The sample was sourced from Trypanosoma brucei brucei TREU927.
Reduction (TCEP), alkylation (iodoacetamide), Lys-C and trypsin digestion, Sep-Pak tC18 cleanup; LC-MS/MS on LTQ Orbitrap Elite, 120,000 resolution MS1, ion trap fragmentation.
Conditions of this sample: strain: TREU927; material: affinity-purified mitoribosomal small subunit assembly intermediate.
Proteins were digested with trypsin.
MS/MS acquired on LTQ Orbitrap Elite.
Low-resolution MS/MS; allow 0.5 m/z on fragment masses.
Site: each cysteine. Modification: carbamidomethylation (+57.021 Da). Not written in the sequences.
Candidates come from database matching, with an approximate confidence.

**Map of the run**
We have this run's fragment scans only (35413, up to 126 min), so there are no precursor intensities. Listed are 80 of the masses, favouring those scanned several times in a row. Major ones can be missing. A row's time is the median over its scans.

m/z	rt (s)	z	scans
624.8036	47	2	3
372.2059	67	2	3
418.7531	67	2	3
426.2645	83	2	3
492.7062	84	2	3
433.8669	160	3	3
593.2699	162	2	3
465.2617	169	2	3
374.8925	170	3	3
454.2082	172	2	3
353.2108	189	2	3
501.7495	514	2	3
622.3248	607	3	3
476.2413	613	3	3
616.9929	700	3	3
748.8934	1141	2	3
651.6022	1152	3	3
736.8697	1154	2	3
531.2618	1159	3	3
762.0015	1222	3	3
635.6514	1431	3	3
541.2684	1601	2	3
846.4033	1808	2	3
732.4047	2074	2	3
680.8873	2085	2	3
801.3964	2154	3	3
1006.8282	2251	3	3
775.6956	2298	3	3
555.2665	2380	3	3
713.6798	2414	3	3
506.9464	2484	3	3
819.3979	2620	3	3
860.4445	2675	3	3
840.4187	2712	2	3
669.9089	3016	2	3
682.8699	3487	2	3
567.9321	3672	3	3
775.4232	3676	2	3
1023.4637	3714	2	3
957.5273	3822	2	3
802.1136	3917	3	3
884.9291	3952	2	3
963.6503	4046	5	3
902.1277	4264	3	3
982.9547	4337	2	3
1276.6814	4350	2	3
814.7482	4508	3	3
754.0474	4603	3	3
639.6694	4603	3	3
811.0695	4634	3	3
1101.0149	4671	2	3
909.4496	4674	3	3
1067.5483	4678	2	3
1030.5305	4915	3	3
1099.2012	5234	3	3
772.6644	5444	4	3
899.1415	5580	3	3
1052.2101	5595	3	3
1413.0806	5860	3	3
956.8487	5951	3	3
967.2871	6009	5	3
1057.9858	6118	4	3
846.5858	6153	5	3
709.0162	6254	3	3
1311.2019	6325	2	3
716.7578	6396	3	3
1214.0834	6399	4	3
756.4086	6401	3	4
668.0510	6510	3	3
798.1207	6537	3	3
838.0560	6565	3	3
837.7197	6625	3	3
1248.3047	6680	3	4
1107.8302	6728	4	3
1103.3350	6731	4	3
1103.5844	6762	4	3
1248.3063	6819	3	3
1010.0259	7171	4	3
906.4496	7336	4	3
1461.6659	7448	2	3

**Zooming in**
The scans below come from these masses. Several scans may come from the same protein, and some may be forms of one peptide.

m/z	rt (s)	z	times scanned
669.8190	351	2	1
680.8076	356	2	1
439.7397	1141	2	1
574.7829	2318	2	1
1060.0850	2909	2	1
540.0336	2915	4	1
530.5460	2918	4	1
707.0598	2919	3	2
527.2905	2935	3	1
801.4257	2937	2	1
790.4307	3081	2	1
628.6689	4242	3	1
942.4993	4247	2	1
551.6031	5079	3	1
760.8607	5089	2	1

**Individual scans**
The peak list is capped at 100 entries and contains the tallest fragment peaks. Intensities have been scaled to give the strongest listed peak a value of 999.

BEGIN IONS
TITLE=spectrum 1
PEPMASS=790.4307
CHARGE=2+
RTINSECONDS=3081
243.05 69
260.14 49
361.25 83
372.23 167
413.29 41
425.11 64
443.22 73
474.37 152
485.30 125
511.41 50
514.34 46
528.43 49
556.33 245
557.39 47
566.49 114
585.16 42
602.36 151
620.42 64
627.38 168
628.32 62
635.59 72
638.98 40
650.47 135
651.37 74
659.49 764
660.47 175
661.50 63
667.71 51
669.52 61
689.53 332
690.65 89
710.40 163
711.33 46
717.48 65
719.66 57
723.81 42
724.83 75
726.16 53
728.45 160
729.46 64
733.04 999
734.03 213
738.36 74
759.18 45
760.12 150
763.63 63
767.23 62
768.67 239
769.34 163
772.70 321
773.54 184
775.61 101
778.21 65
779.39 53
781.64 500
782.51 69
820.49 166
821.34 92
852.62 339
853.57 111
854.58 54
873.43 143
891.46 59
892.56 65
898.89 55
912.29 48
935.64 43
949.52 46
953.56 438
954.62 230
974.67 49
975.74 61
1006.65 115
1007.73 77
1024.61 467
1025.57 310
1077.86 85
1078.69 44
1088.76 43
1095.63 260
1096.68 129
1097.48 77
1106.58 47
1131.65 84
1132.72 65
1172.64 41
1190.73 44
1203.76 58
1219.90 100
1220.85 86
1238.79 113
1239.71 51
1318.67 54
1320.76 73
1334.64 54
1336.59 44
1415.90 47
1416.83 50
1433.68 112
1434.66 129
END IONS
Matches:
* LEELAATYSQLTLK, almost certain, 99%
Annotation: 781.64 (prec-H2O^2+); 1024.61 (y9); 953.56 (y8); 852.62 (y7); 689.53 (y6); 1025.57 (y9 isotope); 1095.63 (y10); 556.33 (b5); 954.62 (y8 isotope); 627.38 (b6); 372.23 (b3); 710.40 (b7-H2O); 728.45 (b7); 474.37 (y4); 602.36 (y5); 873.43 (b8-H2O); 1096.68 (y10 isotope); 485.30 (b4); 1006.65 (y9-H2O); 1433.68 (b13); 853.57 (y7 isotope); 690.65 (y6 isotope); 361.25 (y3); 1007.73 (y9-H2O isotope); 729.46 (b7 isotope); 628.32 (b6 isotope); 669.52 (y12^2+); 891.46 (b8); 1416.83 (b13-NH3); 260.14 (y2); 528.43 (a5); 1106.58 (b10); 557.39 (b5 isotope); 711.33 (b7-H2O isotope); 1190.73 (y11-H2O); 935.64 (y8-H2O)

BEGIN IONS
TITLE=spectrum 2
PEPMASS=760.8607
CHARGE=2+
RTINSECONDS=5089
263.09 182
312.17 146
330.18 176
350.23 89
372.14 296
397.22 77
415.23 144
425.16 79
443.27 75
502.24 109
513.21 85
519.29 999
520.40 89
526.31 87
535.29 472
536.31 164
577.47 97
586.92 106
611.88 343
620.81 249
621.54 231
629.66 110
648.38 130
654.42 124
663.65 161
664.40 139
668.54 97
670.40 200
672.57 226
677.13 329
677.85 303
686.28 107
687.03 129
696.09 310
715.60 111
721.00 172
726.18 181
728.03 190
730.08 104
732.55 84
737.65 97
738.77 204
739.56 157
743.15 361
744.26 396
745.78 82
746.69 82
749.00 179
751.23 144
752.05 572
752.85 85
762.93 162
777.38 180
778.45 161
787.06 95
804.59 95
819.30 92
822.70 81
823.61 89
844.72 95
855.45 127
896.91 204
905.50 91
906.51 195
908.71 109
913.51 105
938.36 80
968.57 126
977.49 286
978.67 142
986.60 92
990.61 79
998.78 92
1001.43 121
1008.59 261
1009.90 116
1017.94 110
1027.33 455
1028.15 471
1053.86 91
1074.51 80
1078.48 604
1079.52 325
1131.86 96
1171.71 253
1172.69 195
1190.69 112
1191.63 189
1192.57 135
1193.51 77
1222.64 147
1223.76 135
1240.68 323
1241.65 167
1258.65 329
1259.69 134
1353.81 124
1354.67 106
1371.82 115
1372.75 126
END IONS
Matches:
* ESLITAEELYSIM and a sodium ion in place of a proton (+21.982 Da), position not fixed by the fragments, highly likely, 90%
Annotation: 1078.48 (y9); 752.05 (prec-H2O^2+); 744.26 (b7); 1258.65 (b11); 1079.52 (y9 isotope); 1240.68 (b11-H2O); 977.49 (y8); 1008.59 (b9); 1171.71 (b10); 906.51 (y7); 1172.69 (b10 isotope); 1191.63 (y10); 263.09 (y2); 777.38 (y6); 330.18 (b3); 1241.65 (b11-H2O isotope); 312.17 (b3-H2O); 415.23 (a4); 978.67 (y8 isotope); 1192.57 (y10 isotope); 1259.69 (b11 isotope); 1353.81 (b12-H2O); 1371.82 (b12); 1354.67 (b12-H2O isotope); 350.23 (y3); 526.31 (b5-H2O); 513.21 (y4); 425.16 (b4-H2O); 990.61 (b9-H2O); 443.27 (b4)

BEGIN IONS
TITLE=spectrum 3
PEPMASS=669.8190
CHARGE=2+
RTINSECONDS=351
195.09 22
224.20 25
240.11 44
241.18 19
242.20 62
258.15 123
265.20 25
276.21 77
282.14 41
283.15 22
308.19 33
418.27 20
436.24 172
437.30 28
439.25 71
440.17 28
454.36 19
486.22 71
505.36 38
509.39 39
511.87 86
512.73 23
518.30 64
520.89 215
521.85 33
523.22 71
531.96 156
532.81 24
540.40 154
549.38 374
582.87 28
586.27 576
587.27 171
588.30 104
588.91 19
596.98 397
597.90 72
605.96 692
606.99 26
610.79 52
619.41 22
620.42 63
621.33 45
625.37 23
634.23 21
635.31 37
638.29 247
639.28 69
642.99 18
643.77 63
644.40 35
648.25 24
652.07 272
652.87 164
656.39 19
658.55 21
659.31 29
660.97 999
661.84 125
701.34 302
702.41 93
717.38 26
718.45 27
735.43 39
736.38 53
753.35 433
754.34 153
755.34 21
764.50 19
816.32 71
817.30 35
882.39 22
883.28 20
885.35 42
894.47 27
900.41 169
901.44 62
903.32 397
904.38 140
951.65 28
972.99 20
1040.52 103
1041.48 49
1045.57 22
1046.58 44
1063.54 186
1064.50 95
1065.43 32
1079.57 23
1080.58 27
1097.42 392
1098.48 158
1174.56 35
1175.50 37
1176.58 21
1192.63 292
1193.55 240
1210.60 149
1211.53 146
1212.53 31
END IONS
Matches:
* KLGHSDDFYEK, almost certain, 99%
Annotation: 660.97 (prec-H2O^2+); 605.96 (y10^2+); 586.27 (y4); 753.35 (b7); 596.98 (b10^2+ or y10-H2O^2+); 903.32 (y7); 1097.42 (y9); 549.38 (y9^2+); 701.34 (y5); 1192.63 (b10); 638.29 (b6); 520.89 (y8^2+); 1063.54 (b9); 436.24 (b4); 587.27 (y4 isotope); 900.41 (b8); 1098.48 (y9 isotope); 540.40 (y9-H2O^2+); 754.34 (b7 isotope); 1210.60 (y10); 904.38 (y7 isotope); 258.15 (y2-H2O); 1040.52 (y8); 1064.50 (b9 isotope); 702.41 (y5 isotope); 511.87 (y8-H2O^2+); 276.21 (y2); 523.22 (b5); 816.32 (y6); 439.25 (y3); 639.28 (b6 isotope); 901.44 (b8 isotope); 242.20 (b2); 736.38 (b7-NH3); 1041.48 (y8 isotope); 885.35 (y7-H2O); 282.14 (b3-NH3); 735.43 (b7-H2O); 505.36 (b5-H2O); 1175.50 (b10-NH3); 1174.56 (b10-H2O); 817.30 (y6 isotope); 440.17 (y3 isotope); 437.30 (b4 isotope); 224.20 (b2-H2O); 882.39 (b8-H2O); 1176.58 (b10-NH3 isotope); 418.27 (b4-H2O)

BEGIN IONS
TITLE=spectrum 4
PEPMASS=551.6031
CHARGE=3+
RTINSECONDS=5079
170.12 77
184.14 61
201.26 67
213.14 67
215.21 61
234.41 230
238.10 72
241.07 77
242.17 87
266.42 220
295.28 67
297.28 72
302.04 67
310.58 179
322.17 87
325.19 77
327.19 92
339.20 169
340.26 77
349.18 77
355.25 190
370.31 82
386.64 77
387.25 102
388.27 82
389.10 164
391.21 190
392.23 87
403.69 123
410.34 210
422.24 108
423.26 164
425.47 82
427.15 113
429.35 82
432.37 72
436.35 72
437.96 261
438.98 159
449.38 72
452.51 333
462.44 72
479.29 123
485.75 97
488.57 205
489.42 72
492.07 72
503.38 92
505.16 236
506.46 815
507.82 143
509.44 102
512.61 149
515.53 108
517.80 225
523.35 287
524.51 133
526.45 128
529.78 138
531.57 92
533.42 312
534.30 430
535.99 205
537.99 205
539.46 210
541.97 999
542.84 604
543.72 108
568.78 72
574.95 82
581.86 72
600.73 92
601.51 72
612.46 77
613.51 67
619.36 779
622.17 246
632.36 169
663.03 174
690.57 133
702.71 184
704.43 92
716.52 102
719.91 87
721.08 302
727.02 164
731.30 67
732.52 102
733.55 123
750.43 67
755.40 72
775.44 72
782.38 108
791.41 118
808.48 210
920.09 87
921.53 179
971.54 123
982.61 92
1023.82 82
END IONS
Matches:
* DWNSFASLLLDSER, almost certain, 99%
Annotation: 506.46 (y4); 619.36 (y5); 452.51 (b8-H2O^2+); 721.08 (b6); 517.80 (b9^2+); 808.48 (b7); 391.21 (y3); 921.53 (b8); 423.26 (y7^2+); 732.52 (y6); 503.38 (b4); 302.04 (b2)

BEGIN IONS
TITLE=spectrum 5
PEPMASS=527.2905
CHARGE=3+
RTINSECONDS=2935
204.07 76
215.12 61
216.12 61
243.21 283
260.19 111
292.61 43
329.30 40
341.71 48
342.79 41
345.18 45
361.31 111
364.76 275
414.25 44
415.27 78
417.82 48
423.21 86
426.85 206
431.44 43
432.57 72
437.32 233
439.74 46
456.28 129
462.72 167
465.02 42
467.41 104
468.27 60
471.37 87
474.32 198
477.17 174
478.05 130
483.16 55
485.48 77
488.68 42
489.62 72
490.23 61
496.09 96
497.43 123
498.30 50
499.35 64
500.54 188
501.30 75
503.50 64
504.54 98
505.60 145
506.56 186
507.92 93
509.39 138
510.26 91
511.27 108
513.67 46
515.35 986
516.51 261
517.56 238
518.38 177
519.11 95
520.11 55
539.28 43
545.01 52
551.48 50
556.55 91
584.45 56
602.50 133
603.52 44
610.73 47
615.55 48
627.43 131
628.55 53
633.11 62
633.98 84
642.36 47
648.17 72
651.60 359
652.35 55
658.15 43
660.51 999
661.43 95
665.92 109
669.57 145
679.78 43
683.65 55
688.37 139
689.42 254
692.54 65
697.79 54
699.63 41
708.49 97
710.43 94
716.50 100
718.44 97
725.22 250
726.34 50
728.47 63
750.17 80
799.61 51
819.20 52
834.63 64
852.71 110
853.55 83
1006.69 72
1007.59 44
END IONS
Same neutral mass as scan 1, at another charge, but 2 min earlier. Recurring here: scan 1's b6, b7, y2, y3, y4, y5, y6 and y12^2+.
Matches:
* LEELAATYSQLTLK, almost certain, 99%
Annotation: 660.51 (y12-H2O^2+ or b12^2+); 243.21 (b2); 364.76 (b7^2+); 689.42 (y6); 437.32 (b8-H2O^2+); 426.85 (y7^2+); 474.32 (y4); 669.57 (y12^2+); 602.50 (y5); 627.43 (b6); 361.31 (y3); 260.19 (y2); 708.49 (b13-H2O^2+); 710.43 (b7-H2O); 728.47 (b7); 584.45 (y5-H2O); 628.55 (b6 isotope); 603.52 (y5 isotope)

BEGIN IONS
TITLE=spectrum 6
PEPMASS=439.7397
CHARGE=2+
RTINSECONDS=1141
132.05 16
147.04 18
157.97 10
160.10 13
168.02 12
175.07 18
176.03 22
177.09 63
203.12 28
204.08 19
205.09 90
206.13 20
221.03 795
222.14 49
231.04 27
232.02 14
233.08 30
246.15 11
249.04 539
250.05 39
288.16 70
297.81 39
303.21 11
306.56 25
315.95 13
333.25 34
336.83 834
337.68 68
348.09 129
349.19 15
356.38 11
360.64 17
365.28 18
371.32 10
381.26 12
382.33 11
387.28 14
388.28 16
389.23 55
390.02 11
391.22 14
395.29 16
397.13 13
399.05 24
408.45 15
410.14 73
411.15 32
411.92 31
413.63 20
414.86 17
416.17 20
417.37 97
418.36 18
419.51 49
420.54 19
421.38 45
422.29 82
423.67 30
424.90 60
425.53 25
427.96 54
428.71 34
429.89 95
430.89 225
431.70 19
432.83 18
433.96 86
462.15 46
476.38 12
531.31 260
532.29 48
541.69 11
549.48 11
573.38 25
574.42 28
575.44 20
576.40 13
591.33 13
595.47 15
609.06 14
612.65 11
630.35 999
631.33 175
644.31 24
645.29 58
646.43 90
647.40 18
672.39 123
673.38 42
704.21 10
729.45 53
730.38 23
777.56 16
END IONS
Matches:
* TFVNELR, almost certain, 99%
Annotation: 630.35 (y5); 221.03 (a2); 249.04 (b2); 531.31 (y4); 430.89 (prec-H2O^2+); 631.33 (y5 isotope); 348.09 (b3); 417.37 (y3); 288.16 (y2); 532.29 (y4 isotope); 462.15 (b4); 231.04 (b2-H2O); 573.38 (b5-H2O); 418.36 (y3 isotope)

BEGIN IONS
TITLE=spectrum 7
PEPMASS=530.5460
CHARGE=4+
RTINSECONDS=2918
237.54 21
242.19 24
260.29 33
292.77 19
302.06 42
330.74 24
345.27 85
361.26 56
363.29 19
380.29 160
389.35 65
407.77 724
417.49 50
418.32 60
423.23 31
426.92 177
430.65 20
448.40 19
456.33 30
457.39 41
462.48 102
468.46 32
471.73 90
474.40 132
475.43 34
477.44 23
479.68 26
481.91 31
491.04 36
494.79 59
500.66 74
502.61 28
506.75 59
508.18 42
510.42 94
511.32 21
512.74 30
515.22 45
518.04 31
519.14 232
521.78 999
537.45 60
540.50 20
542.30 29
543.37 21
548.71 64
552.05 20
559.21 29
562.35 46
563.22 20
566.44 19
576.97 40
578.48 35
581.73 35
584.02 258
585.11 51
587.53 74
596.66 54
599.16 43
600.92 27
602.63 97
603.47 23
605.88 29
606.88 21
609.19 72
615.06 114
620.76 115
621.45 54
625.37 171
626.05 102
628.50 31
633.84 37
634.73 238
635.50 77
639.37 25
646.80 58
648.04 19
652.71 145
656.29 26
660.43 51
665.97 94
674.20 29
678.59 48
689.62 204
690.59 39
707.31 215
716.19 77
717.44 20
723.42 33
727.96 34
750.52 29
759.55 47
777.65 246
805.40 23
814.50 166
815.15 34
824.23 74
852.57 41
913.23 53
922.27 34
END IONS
Against scan 5, the neutral mass is about 539.31 Da heavier. Recurring here: scan 5's y2, y4, y5, y6 and y7^2+. Shifted by that mass, divided by the ion's charge: scan 5's b7^2+ to 634.73 (b12^2+ here).
Matches:
* ADKPKLEELAATYSQLTLK, almost certain, 99%
Annotation: 584.02 (b11^2+); 634.73 (b12^2+); 707.31 (b13-H2O^2+); 689.62 (y6); 426.92 (y7^2+); 814.50 (b15-H2O^2+); 474.40 (y4); 602.63 (y5); 345.27 (y6^2+); 852.57 (y7); 690.59 (y6 isotope); 475.43 (y4 isotope); 260.29 (y2); 603.47 (y5 isotope); 540.50 (b5)

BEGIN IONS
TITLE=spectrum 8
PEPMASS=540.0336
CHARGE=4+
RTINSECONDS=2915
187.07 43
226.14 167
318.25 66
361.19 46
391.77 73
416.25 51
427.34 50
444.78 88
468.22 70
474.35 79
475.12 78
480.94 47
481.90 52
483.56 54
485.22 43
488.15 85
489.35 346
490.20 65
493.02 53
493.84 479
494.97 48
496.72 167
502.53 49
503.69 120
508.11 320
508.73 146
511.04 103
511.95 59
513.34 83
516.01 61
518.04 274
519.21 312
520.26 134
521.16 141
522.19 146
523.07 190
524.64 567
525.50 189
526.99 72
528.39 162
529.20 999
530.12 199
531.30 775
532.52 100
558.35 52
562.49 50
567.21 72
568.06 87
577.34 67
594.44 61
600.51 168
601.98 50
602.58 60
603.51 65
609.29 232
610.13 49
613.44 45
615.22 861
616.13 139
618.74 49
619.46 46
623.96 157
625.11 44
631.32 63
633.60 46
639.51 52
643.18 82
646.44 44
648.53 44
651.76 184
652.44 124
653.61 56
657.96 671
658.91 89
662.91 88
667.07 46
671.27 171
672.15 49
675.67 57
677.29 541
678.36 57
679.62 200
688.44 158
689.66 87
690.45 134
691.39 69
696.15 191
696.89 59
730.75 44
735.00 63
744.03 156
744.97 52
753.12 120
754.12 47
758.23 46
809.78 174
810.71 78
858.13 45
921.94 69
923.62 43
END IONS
Matches:
* ADKPKLEELAATYSQLTLK with a calcium ion in place of two protons (+37.947 Da); the site is not settled, highly likely, 90%
Annotation: 615.22 (y16^3+); 657.96 (y17^3+); 519.21 (b14^3+); 696.15 (y18^3+); 809.78 (y14^2+); 671.27 (b18^3+ or y6-H2O); 688.44 (y12^2+); 753.12 (y13^2+); 474.35 (y4); 361.19 (y3); 187.07 (b2)

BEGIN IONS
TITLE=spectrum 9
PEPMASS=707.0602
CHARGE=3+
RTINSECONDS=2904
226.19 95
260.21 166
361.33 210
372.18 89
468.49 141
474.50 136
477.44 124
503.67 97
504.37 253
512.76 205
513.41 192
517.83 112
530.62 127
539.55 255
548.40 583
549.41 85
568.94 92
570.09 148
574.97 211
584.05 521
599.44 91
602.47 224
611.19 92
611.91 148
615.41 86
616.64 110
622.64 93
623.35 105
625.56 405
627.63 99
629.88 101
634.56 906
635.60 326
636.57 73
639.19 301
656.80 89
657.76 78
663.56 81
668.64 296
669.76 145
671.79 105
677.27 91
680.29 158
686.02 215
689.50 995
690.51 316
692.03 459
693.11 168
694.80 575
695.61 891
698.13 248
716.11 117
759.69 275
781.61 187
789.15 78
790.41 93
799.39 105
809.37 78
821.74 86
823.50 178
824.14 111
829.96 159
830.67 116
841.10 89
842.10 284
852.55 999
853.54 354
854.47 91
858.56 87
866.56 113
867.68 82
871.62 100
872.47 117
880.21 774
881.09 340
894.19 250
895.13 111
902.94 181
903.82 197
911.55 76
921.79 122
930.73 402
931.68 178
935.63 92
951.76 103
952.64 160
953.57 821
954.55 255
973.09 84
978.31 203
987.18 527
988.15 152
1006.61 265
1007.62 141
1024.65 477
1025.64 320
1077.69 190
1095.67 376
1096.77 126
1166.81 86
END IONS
Same neutral mass as scan 7, in a different charge state and at about the same time. Recurring here: that scan's b11^2+, b12^2+, y2, y4, y5, y6 and y7.
Matches:
* ADKPKLEELAATYSQLTLK, almost certain, 99%
Annotation: 852.55 (y7); 689.50 (y6); 634.56 (b12^2+); 953.57 (y8); 880.21 (b16^2+); 548.40 (y10^2+ or b10^2+); 987.18 (b18^2+); 584.05 (b11^2+); 625.56 (b12-H2O^2+); 930.73 (b17^2+); 1095.67 (y10 or b10); 853.54 (y7 isotope); 690.51 (y6 isotope); 759.69 (b14^2+); 1006.61 (b9-H2O or y9-H2O); 954.55 (y8 isotope); 539.55 (b10-H2O^2+ or y10-H2O^2+); 602.47 (y5); 361.33 (y3); 512.76 (y9^2+ or b9^2+); 1077.69 (b10-H2O or y10-H2O); 823.50 (b15^2+); 260.21 (y2); 474.50 (y4); 716.11 (b13^2+); 790.41 (y14^2+); 935.63 (y8-H2O); 911.55 (b8)

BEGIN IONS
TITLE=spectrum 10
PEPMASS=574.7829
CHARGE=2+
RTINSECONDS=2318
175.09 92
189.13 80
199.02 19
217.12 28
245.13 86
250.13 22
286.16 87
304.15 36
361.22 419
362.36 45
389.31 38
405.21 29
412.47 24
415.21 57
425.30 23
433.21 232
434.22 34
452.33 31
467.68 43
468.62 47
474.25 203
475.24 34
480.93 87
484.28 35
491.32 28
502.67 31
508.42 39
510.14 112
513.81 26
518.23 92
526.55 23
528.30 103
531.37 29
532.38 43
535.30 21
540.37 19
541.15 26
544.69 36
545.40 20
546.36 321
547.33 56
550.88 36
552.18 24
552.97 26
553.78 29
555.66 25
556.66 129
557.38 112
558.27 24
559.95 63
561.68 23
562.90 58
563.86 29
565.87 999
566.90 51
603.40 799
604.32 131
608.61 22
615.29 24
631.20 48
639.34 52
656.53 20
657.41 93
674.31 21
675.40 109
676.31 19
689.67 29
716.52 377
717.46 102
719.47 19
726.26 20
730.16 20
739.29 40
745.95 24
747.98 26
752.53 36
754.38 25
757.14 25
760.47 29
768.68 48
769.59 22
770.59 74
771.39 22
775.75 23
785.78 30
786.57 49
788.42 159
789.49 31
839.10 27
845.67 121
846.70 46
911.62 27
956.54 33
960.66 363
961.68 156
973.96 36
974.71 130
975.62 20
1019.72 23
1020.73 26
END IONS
Matches:
* STDEIELWR, almost certain, 99%
Annotation: 565.87 (prec-H2O^2+); 603.40 (y4); 361.22 (y2); 716.52 (y5); 960.66 (y7); 546.36 (b5); 433.21 (b4); 474.25 (y3); 788.42 (b7); 961.68 (y7 isotope); 604.32 (y4 isotope); 845.67 (y6); 675.40 (b6); 528.30 (b5-H2O); 717.46 (y5 isotope); 657.41 (b6-H2O); 175.09 (y1); 286.16 (b3-H2O); 480.93 (y7^2+); 189.13 (b2); 415.21 (b4-H2O); 547.33 (b5 isotope); 846.70 (y6 isotope); 362.36 (y2 isotope); 304.15 (b3); 475.24 (y3 isotope); 434.22 (b4 isotope); 956.54 (b8-H2O); 789.49 (b7 isotope); 760.47 (a7); 676.31 (b6 isotope)

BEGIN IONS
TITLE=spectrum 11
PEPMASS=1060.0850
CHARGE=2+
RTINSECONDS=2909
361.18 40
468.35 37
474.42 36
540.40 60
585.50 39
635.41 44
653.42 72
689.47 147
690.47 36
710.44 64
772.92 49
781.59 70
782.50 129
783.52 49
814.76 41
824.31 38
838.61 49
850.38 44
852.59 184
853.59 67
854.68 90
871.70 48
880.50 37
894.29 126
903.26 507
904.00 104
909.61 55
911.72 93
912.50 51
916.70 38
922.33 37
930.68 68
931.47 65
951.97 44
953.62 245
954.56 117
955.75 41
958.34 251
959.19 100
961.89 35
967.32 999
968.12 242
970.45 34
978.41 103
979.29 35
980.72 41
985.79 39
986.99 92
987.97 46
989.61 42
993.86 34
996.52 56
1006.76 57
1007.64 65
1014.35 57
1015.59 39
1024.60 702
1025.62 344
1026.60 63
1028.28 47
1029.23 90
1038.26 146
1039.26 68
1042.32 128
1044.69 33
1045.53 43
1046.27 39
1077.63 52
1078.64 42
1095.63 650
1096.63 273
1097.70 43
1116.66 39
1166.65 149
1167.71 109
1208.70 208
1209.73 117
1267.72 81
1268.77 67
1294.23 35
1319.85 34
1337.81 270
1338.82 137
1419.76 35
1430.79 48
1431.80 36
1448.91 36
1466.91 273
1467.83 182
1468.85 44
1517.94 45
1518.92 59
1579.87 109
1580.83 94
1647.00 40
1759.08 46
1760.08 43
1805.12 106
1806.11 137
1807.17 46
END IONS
The same neutral mass as scan 7, in a different charge state and at about the same time. The peaks in common include scan 7's b5, y4, y6 and y7.
Matches:
* ADKPKLEELAATYSQLTLK, almost certain, 99%
Annotation: 967.32 (y17^2+); 1024.60 (y9 or b9); 1095.63 (y10); 903.26 (y16^2+); 1466.91 (y13); 1096.63 (y10 isotope); 1337.81 (y12); 953.62 (y8); 1208.70 (y11); 852.59 (y7); 1467.83 (y13 isotope); 1166.65 (b11); 689.47 (y6); 1806.11 (y16 isotope); 1338.82 (y12 isotope); 782.50 (b7); 954.56 (y8 isotope); 1209.73 (y11 isotope); 1167.71 (b11 isotope); 1579.87 (y14); 1805.12 (y16); 1580.83 (y14 isotope); 911.72 (b8); 986.99 (b18^2+); 854.68 (y15^2+); 1267.72 (b12); 653.42 (b6); 853.59 (y7 isotope); 1268.77 (b12 isotope); 540.40 (b5); 783.52 (b7 isotope); 1430.79 (b13); 1759.08 (b16); 1517.94 (b14); 635.41 (b6-H2O); 1760.08 (b16 isotope); 361.18 (y3); 1431.80 (b13 isotope); 474.42 (y4); 690.47 (y6 isotope); 1319.85 (y12-H2O)

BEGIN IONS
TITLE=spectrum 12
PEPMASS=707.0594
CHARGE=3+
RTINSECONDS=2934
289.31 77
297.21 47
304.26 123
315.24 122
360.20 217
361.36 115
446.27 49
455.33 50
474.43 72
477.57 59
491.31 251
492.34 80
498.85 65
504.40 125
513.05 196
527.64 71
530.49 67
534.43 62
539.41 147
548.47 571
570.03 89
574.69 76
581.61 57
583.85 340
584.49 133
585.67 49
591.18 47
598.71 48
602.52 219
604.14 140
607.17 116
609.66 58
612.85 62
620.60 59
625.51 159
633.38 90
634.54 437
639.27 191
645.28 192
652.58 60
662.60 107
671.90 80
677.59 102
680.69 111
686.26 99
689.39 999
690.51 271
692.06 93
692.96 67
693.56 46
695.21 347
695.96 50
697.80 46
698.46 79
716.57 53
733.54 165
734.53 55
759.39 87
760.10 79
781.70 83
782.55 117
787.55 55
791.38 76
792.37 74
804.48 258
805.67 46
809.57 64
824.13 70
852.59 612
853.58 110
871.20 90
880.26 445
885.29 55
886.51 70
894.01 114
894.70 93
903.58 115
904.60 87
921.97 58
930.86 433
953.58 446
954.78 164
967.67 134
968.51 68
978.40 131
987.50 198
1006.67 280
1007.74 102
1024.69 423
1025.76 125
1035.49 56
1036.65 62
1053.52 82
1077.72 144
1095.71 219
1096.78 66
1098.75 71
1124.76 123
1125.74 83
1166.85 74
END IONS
Same neutral mass as scan 11, at another charge and at about the same time. Recurring here: that scan's b7, b11, y3, y4, y6, y7 and y8.
Matches:
* ADKPKLEELAATYSQLTLK, almost certain, 99%
Annotation: 689.39 (y6); 852.59 (y7); 548.47 (y10^2+ or b10^2+); 953.58 (y8); 880.26 (b16^2+); 634.54 (b12^2+); 930.86 (b17^2+); 583.85 (b11^2+); 1006.67 (b9-H2O or y9-H2O); 690.51 (y6 isotope); 1095.71 (y10 or b10); 602.52 (y5); 513.05 (y9^2+ or b9^2+); 954.78 (y8 isotope); 625.51 (a6 or b12-H2O^2+); 539.41 (b10-H2O^2+ or y10-H2O^2+); 1077.72 (b10-H2O or y10-H2O); 315.24 (b3); 782.55 (b7); 361.36 (y3); 853.58 (y7 isotope); 871.20 (b16-H2O^2+); 759.39 (b14^2+); 781.70 (y14-H2O^2+); 1166.85 (b11); 474.43 (y4); 297.21 (b3-H2O)

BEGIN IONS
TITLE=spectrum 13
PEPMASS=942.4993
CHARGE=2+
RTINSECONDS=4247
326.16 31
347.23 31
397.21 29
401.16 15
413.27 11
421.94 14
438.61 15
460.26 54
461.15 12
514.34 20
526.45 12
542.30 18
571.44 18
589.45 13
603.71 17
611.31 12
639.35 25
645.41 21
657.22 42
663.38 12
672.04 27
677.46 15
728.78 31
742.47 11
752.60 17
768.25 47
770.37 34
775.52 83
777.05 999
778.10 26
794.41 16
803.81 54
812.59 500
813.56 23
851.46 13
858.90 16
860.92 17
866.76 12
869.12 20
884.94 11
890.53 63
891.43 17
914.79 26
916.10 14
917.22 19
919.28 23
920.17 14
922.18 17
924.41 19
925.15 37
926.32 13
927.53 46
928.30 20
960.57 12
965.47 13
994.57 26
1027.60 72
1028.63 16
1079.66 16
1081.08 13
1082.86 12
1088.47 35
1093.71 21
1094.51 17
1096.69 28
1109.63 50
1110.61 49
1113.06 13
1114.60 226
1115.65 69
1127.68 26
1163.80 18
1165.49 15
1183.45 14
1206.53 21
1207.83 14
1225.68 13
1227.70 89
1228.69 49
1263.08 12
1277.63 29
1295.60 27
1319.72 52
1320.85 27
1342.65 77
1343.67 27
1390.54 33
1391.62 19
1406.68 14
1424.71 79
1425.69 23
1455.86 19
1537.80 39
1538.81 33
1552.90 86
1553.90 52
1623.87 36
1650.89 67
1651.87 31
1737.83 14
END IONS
Matches:
* FLAPLDISHDWELLSK, almost certain, 99%
Annotation: 777.05 (y13^2+); 812.59 (y14^2+); 1114.60 (y9); 1227.70 (y10); 1552.90 (y13); 775.52 (y6); 1424.71 (b12); 1342.65 (y11); 1027.60 (y8); 1115.65 (y9 isotope); 1650.89 (b14); 890.53 (y7); 460.26 (y4); 1553.90 (y13 isotope); 1109.63 (b10); 1228.69 (y10 isotope); 1537.80 (b13); 1623.87 (y14); 770.37 (b7); 1538.81 (b13 isotope); 347.23 (y3); 1651.87 (b14 isotope); 1277.63 (b11-H2O); 1096.69 (y9-H2O); 672.04 (y11^2+); 1295.60 (b11); 1343.67 (y11 isotope); 994.57 (b9); 639.35 (b6-H2O); 1425.69 (b12 isotope); 891.43 (y7 isotope); 1028.63 (y8 isotope); 461.15 (y4 isotope)

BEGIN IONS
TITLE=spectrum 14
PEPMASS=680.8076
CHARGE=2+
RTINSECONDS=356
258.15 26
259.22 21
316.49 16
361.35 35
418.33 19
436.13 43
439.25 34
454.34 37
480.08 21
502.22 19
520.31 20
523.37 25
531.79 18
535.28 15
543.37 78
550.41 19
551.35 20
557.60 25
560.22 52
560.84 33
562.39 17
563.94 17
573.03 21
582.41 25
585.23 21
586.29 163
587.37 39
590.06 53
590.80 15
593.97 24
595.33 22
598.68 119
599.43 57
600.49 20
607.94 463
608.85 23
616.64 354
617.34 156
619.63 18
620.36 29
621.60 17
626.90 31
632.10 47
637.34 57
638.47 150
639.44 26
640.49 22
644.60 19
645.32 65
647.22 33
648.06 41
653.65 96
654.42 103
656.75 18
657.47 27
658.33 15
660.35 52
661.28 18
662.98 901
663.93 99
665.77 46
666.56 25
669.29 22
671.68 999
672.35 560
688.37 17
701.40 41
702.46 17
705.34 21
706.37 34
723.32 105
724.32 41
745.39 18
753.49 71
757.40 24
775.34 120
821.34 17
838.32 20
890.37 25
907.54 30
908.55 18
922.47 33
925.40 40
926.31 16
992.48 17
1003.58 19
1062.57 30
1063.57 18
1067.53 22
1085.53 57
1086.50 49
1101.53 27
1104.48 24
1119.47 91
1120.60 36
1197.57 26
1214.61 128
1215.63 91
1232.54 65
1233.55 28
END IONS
Relative to scan 3, this peptide measures about 21.98 Da heavier. Recurring here: that scan's b5, b6, y3 and y4. Shifted by that mass: that scan's b7 to 775.34, b8 to 922.47, b9 to 1085.53, b10 to 1214.61, y5 to 723.32.
Matches:
* KLGHSDDFYEK with a sodium ion in place of a proton (+21.982 Da) (unlocalised), highly likely, 90%
Annotation: 671.68 (prec-H2O^2+); 607.94 (b10^2+ or y10-H2O^2+); 616.64 (y10^2+); 586.29 (y4); 638.47 (b6); 1214.61 (b10); 775.34 (b7); 723.32 (y5); 1119.47 (y9); 1215.63 (b10 isotope); 1232.54 (y10); 1085.53 (b9); 560.22 (y9^2+); 1086.50 (b9 isotope); 724.32 (y5 isotope); 925.40 (y7); 587.37 (y4 isotope); 1120.60 (y9 isotope); 439.25 (y3); 706.37 (y5-NH3); 922.47 (b8); 620.36 (b6-H2O); 1233.55 (y10 isotope); 1101.53 (y9-H2O); 258.15 (y2-H2O); 1197.57 (b10-NH3); 639.44 (b6 isotope); 523.37 (b5); 757.40 (b7-H2O); 1067.53 (b9-H2O); 705.34 (y5-H2O); 926.31 (y7 isotope)

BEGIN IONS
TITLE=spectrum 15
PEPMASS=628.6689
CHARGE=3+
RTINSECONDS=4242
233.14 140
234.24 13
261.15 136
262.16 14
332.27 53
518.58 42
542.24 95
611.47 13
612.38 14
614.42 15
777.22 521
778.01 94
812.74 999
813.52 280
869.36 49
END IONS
Matches:
* FLAPLDISHDWELLSK, highly likely, 90%
Annotation: 812.74 (y14^2+); 777.22 (y13^2+); 233.14 (a2); 261.15 (b2); 542.24 (b5 or y14^3+); 332.27 (b3); 518.58 (y13^3+)

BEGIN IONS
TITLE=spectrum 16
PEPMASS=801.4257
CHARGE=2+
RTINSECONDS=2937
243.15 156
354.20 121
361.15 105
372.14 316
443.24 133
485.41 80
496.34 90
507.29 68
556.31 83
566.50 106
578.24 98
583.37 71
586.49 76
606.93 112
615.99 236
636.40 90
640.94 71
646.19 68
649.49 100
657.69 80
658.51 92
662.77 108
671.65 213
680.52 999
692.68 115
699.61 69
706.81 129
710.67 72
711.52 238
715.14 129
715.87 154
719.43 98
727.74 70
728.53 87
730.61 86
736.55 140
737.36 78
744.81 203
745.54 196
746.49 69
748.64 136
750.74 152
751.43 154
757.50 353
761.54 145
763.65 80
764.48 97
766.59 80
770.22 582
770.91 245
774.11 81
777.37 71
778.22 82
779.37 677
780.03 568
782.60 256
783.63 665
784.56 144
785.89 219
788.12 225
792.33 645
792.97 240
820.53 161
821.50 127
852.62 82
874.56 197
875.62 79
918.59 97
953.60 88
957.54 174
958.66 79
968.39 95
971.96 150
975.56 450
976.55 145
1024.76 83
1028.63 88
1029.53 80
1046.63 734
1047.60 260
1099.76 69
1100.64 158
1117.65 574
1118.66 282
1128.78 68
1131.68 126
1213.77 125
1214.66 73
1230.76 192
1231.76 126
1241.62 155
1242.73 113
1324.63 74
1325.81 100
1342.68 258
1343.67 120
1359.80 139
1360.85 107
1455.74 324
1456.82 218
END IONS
Matches: no peptide assigned

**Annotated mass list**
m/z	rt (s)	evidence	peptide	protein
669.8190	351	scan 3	KLGHSDDFYEK	Tb07.26A24.780
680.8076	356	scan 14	KLGHSDDFYEK plus a sodium ion in place of a proton (+21.982 Da), site not determined	Tb07.26A24.780
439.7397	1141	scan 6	TFVNELR	30M24.350
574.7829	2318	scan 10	STDEIELWR	30M24.350
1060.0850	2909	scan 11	ADKPKLEELAATYSQLTLK	Tb07.26A24.780
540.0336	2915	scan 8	ADKPKLEELAATYSQLTLK and a calcium ion in place of two protons (+37.947 Da), position not fixed by the fragments	Tb07.26A24.780
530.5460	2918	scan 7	ADKPKLEELAATYSQLTLK	Tb07.26A24.780
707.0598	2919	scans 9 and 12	ADKPKLEELAATYSQLTLK	Tb07.26A24.780
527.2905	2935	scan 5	LEELAATYSQLTLK	Tb07.26A24.780
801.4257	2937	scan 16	unassigned	-
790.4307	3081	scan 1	LEELAATYSQLTLK	Tb07.26A24.780
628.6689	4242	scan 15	FLAPLDISHDWELLSK	30M24.350
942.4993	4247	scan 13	FLAPLDISHDWELLSK	30M24.350
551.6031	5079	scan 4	DWNSFASLLLDSER	30M24.350
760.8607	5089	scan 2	ESLITAEELYSIM with a sodium ion in place of a proton (+21.982 Da); the site is not settled	30M24.350

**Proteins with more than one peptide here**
- Scans 1, 3, 5, 7, 8, 9, 11, 12 and 14: 3 peptides of 60S ribosomal protein-like (Tb07.26A24.780, Q57X71). These scans cover residues 25-43 and 55-65 of its 183 residues.
- Scans 2, 4, 6, 10, 13 and 15: 5 peptides of Uncharacterized protein (30M24.350, Q586Q0). These scans cover residues 551-580, 593-608 and 644-656 of its 656 residues.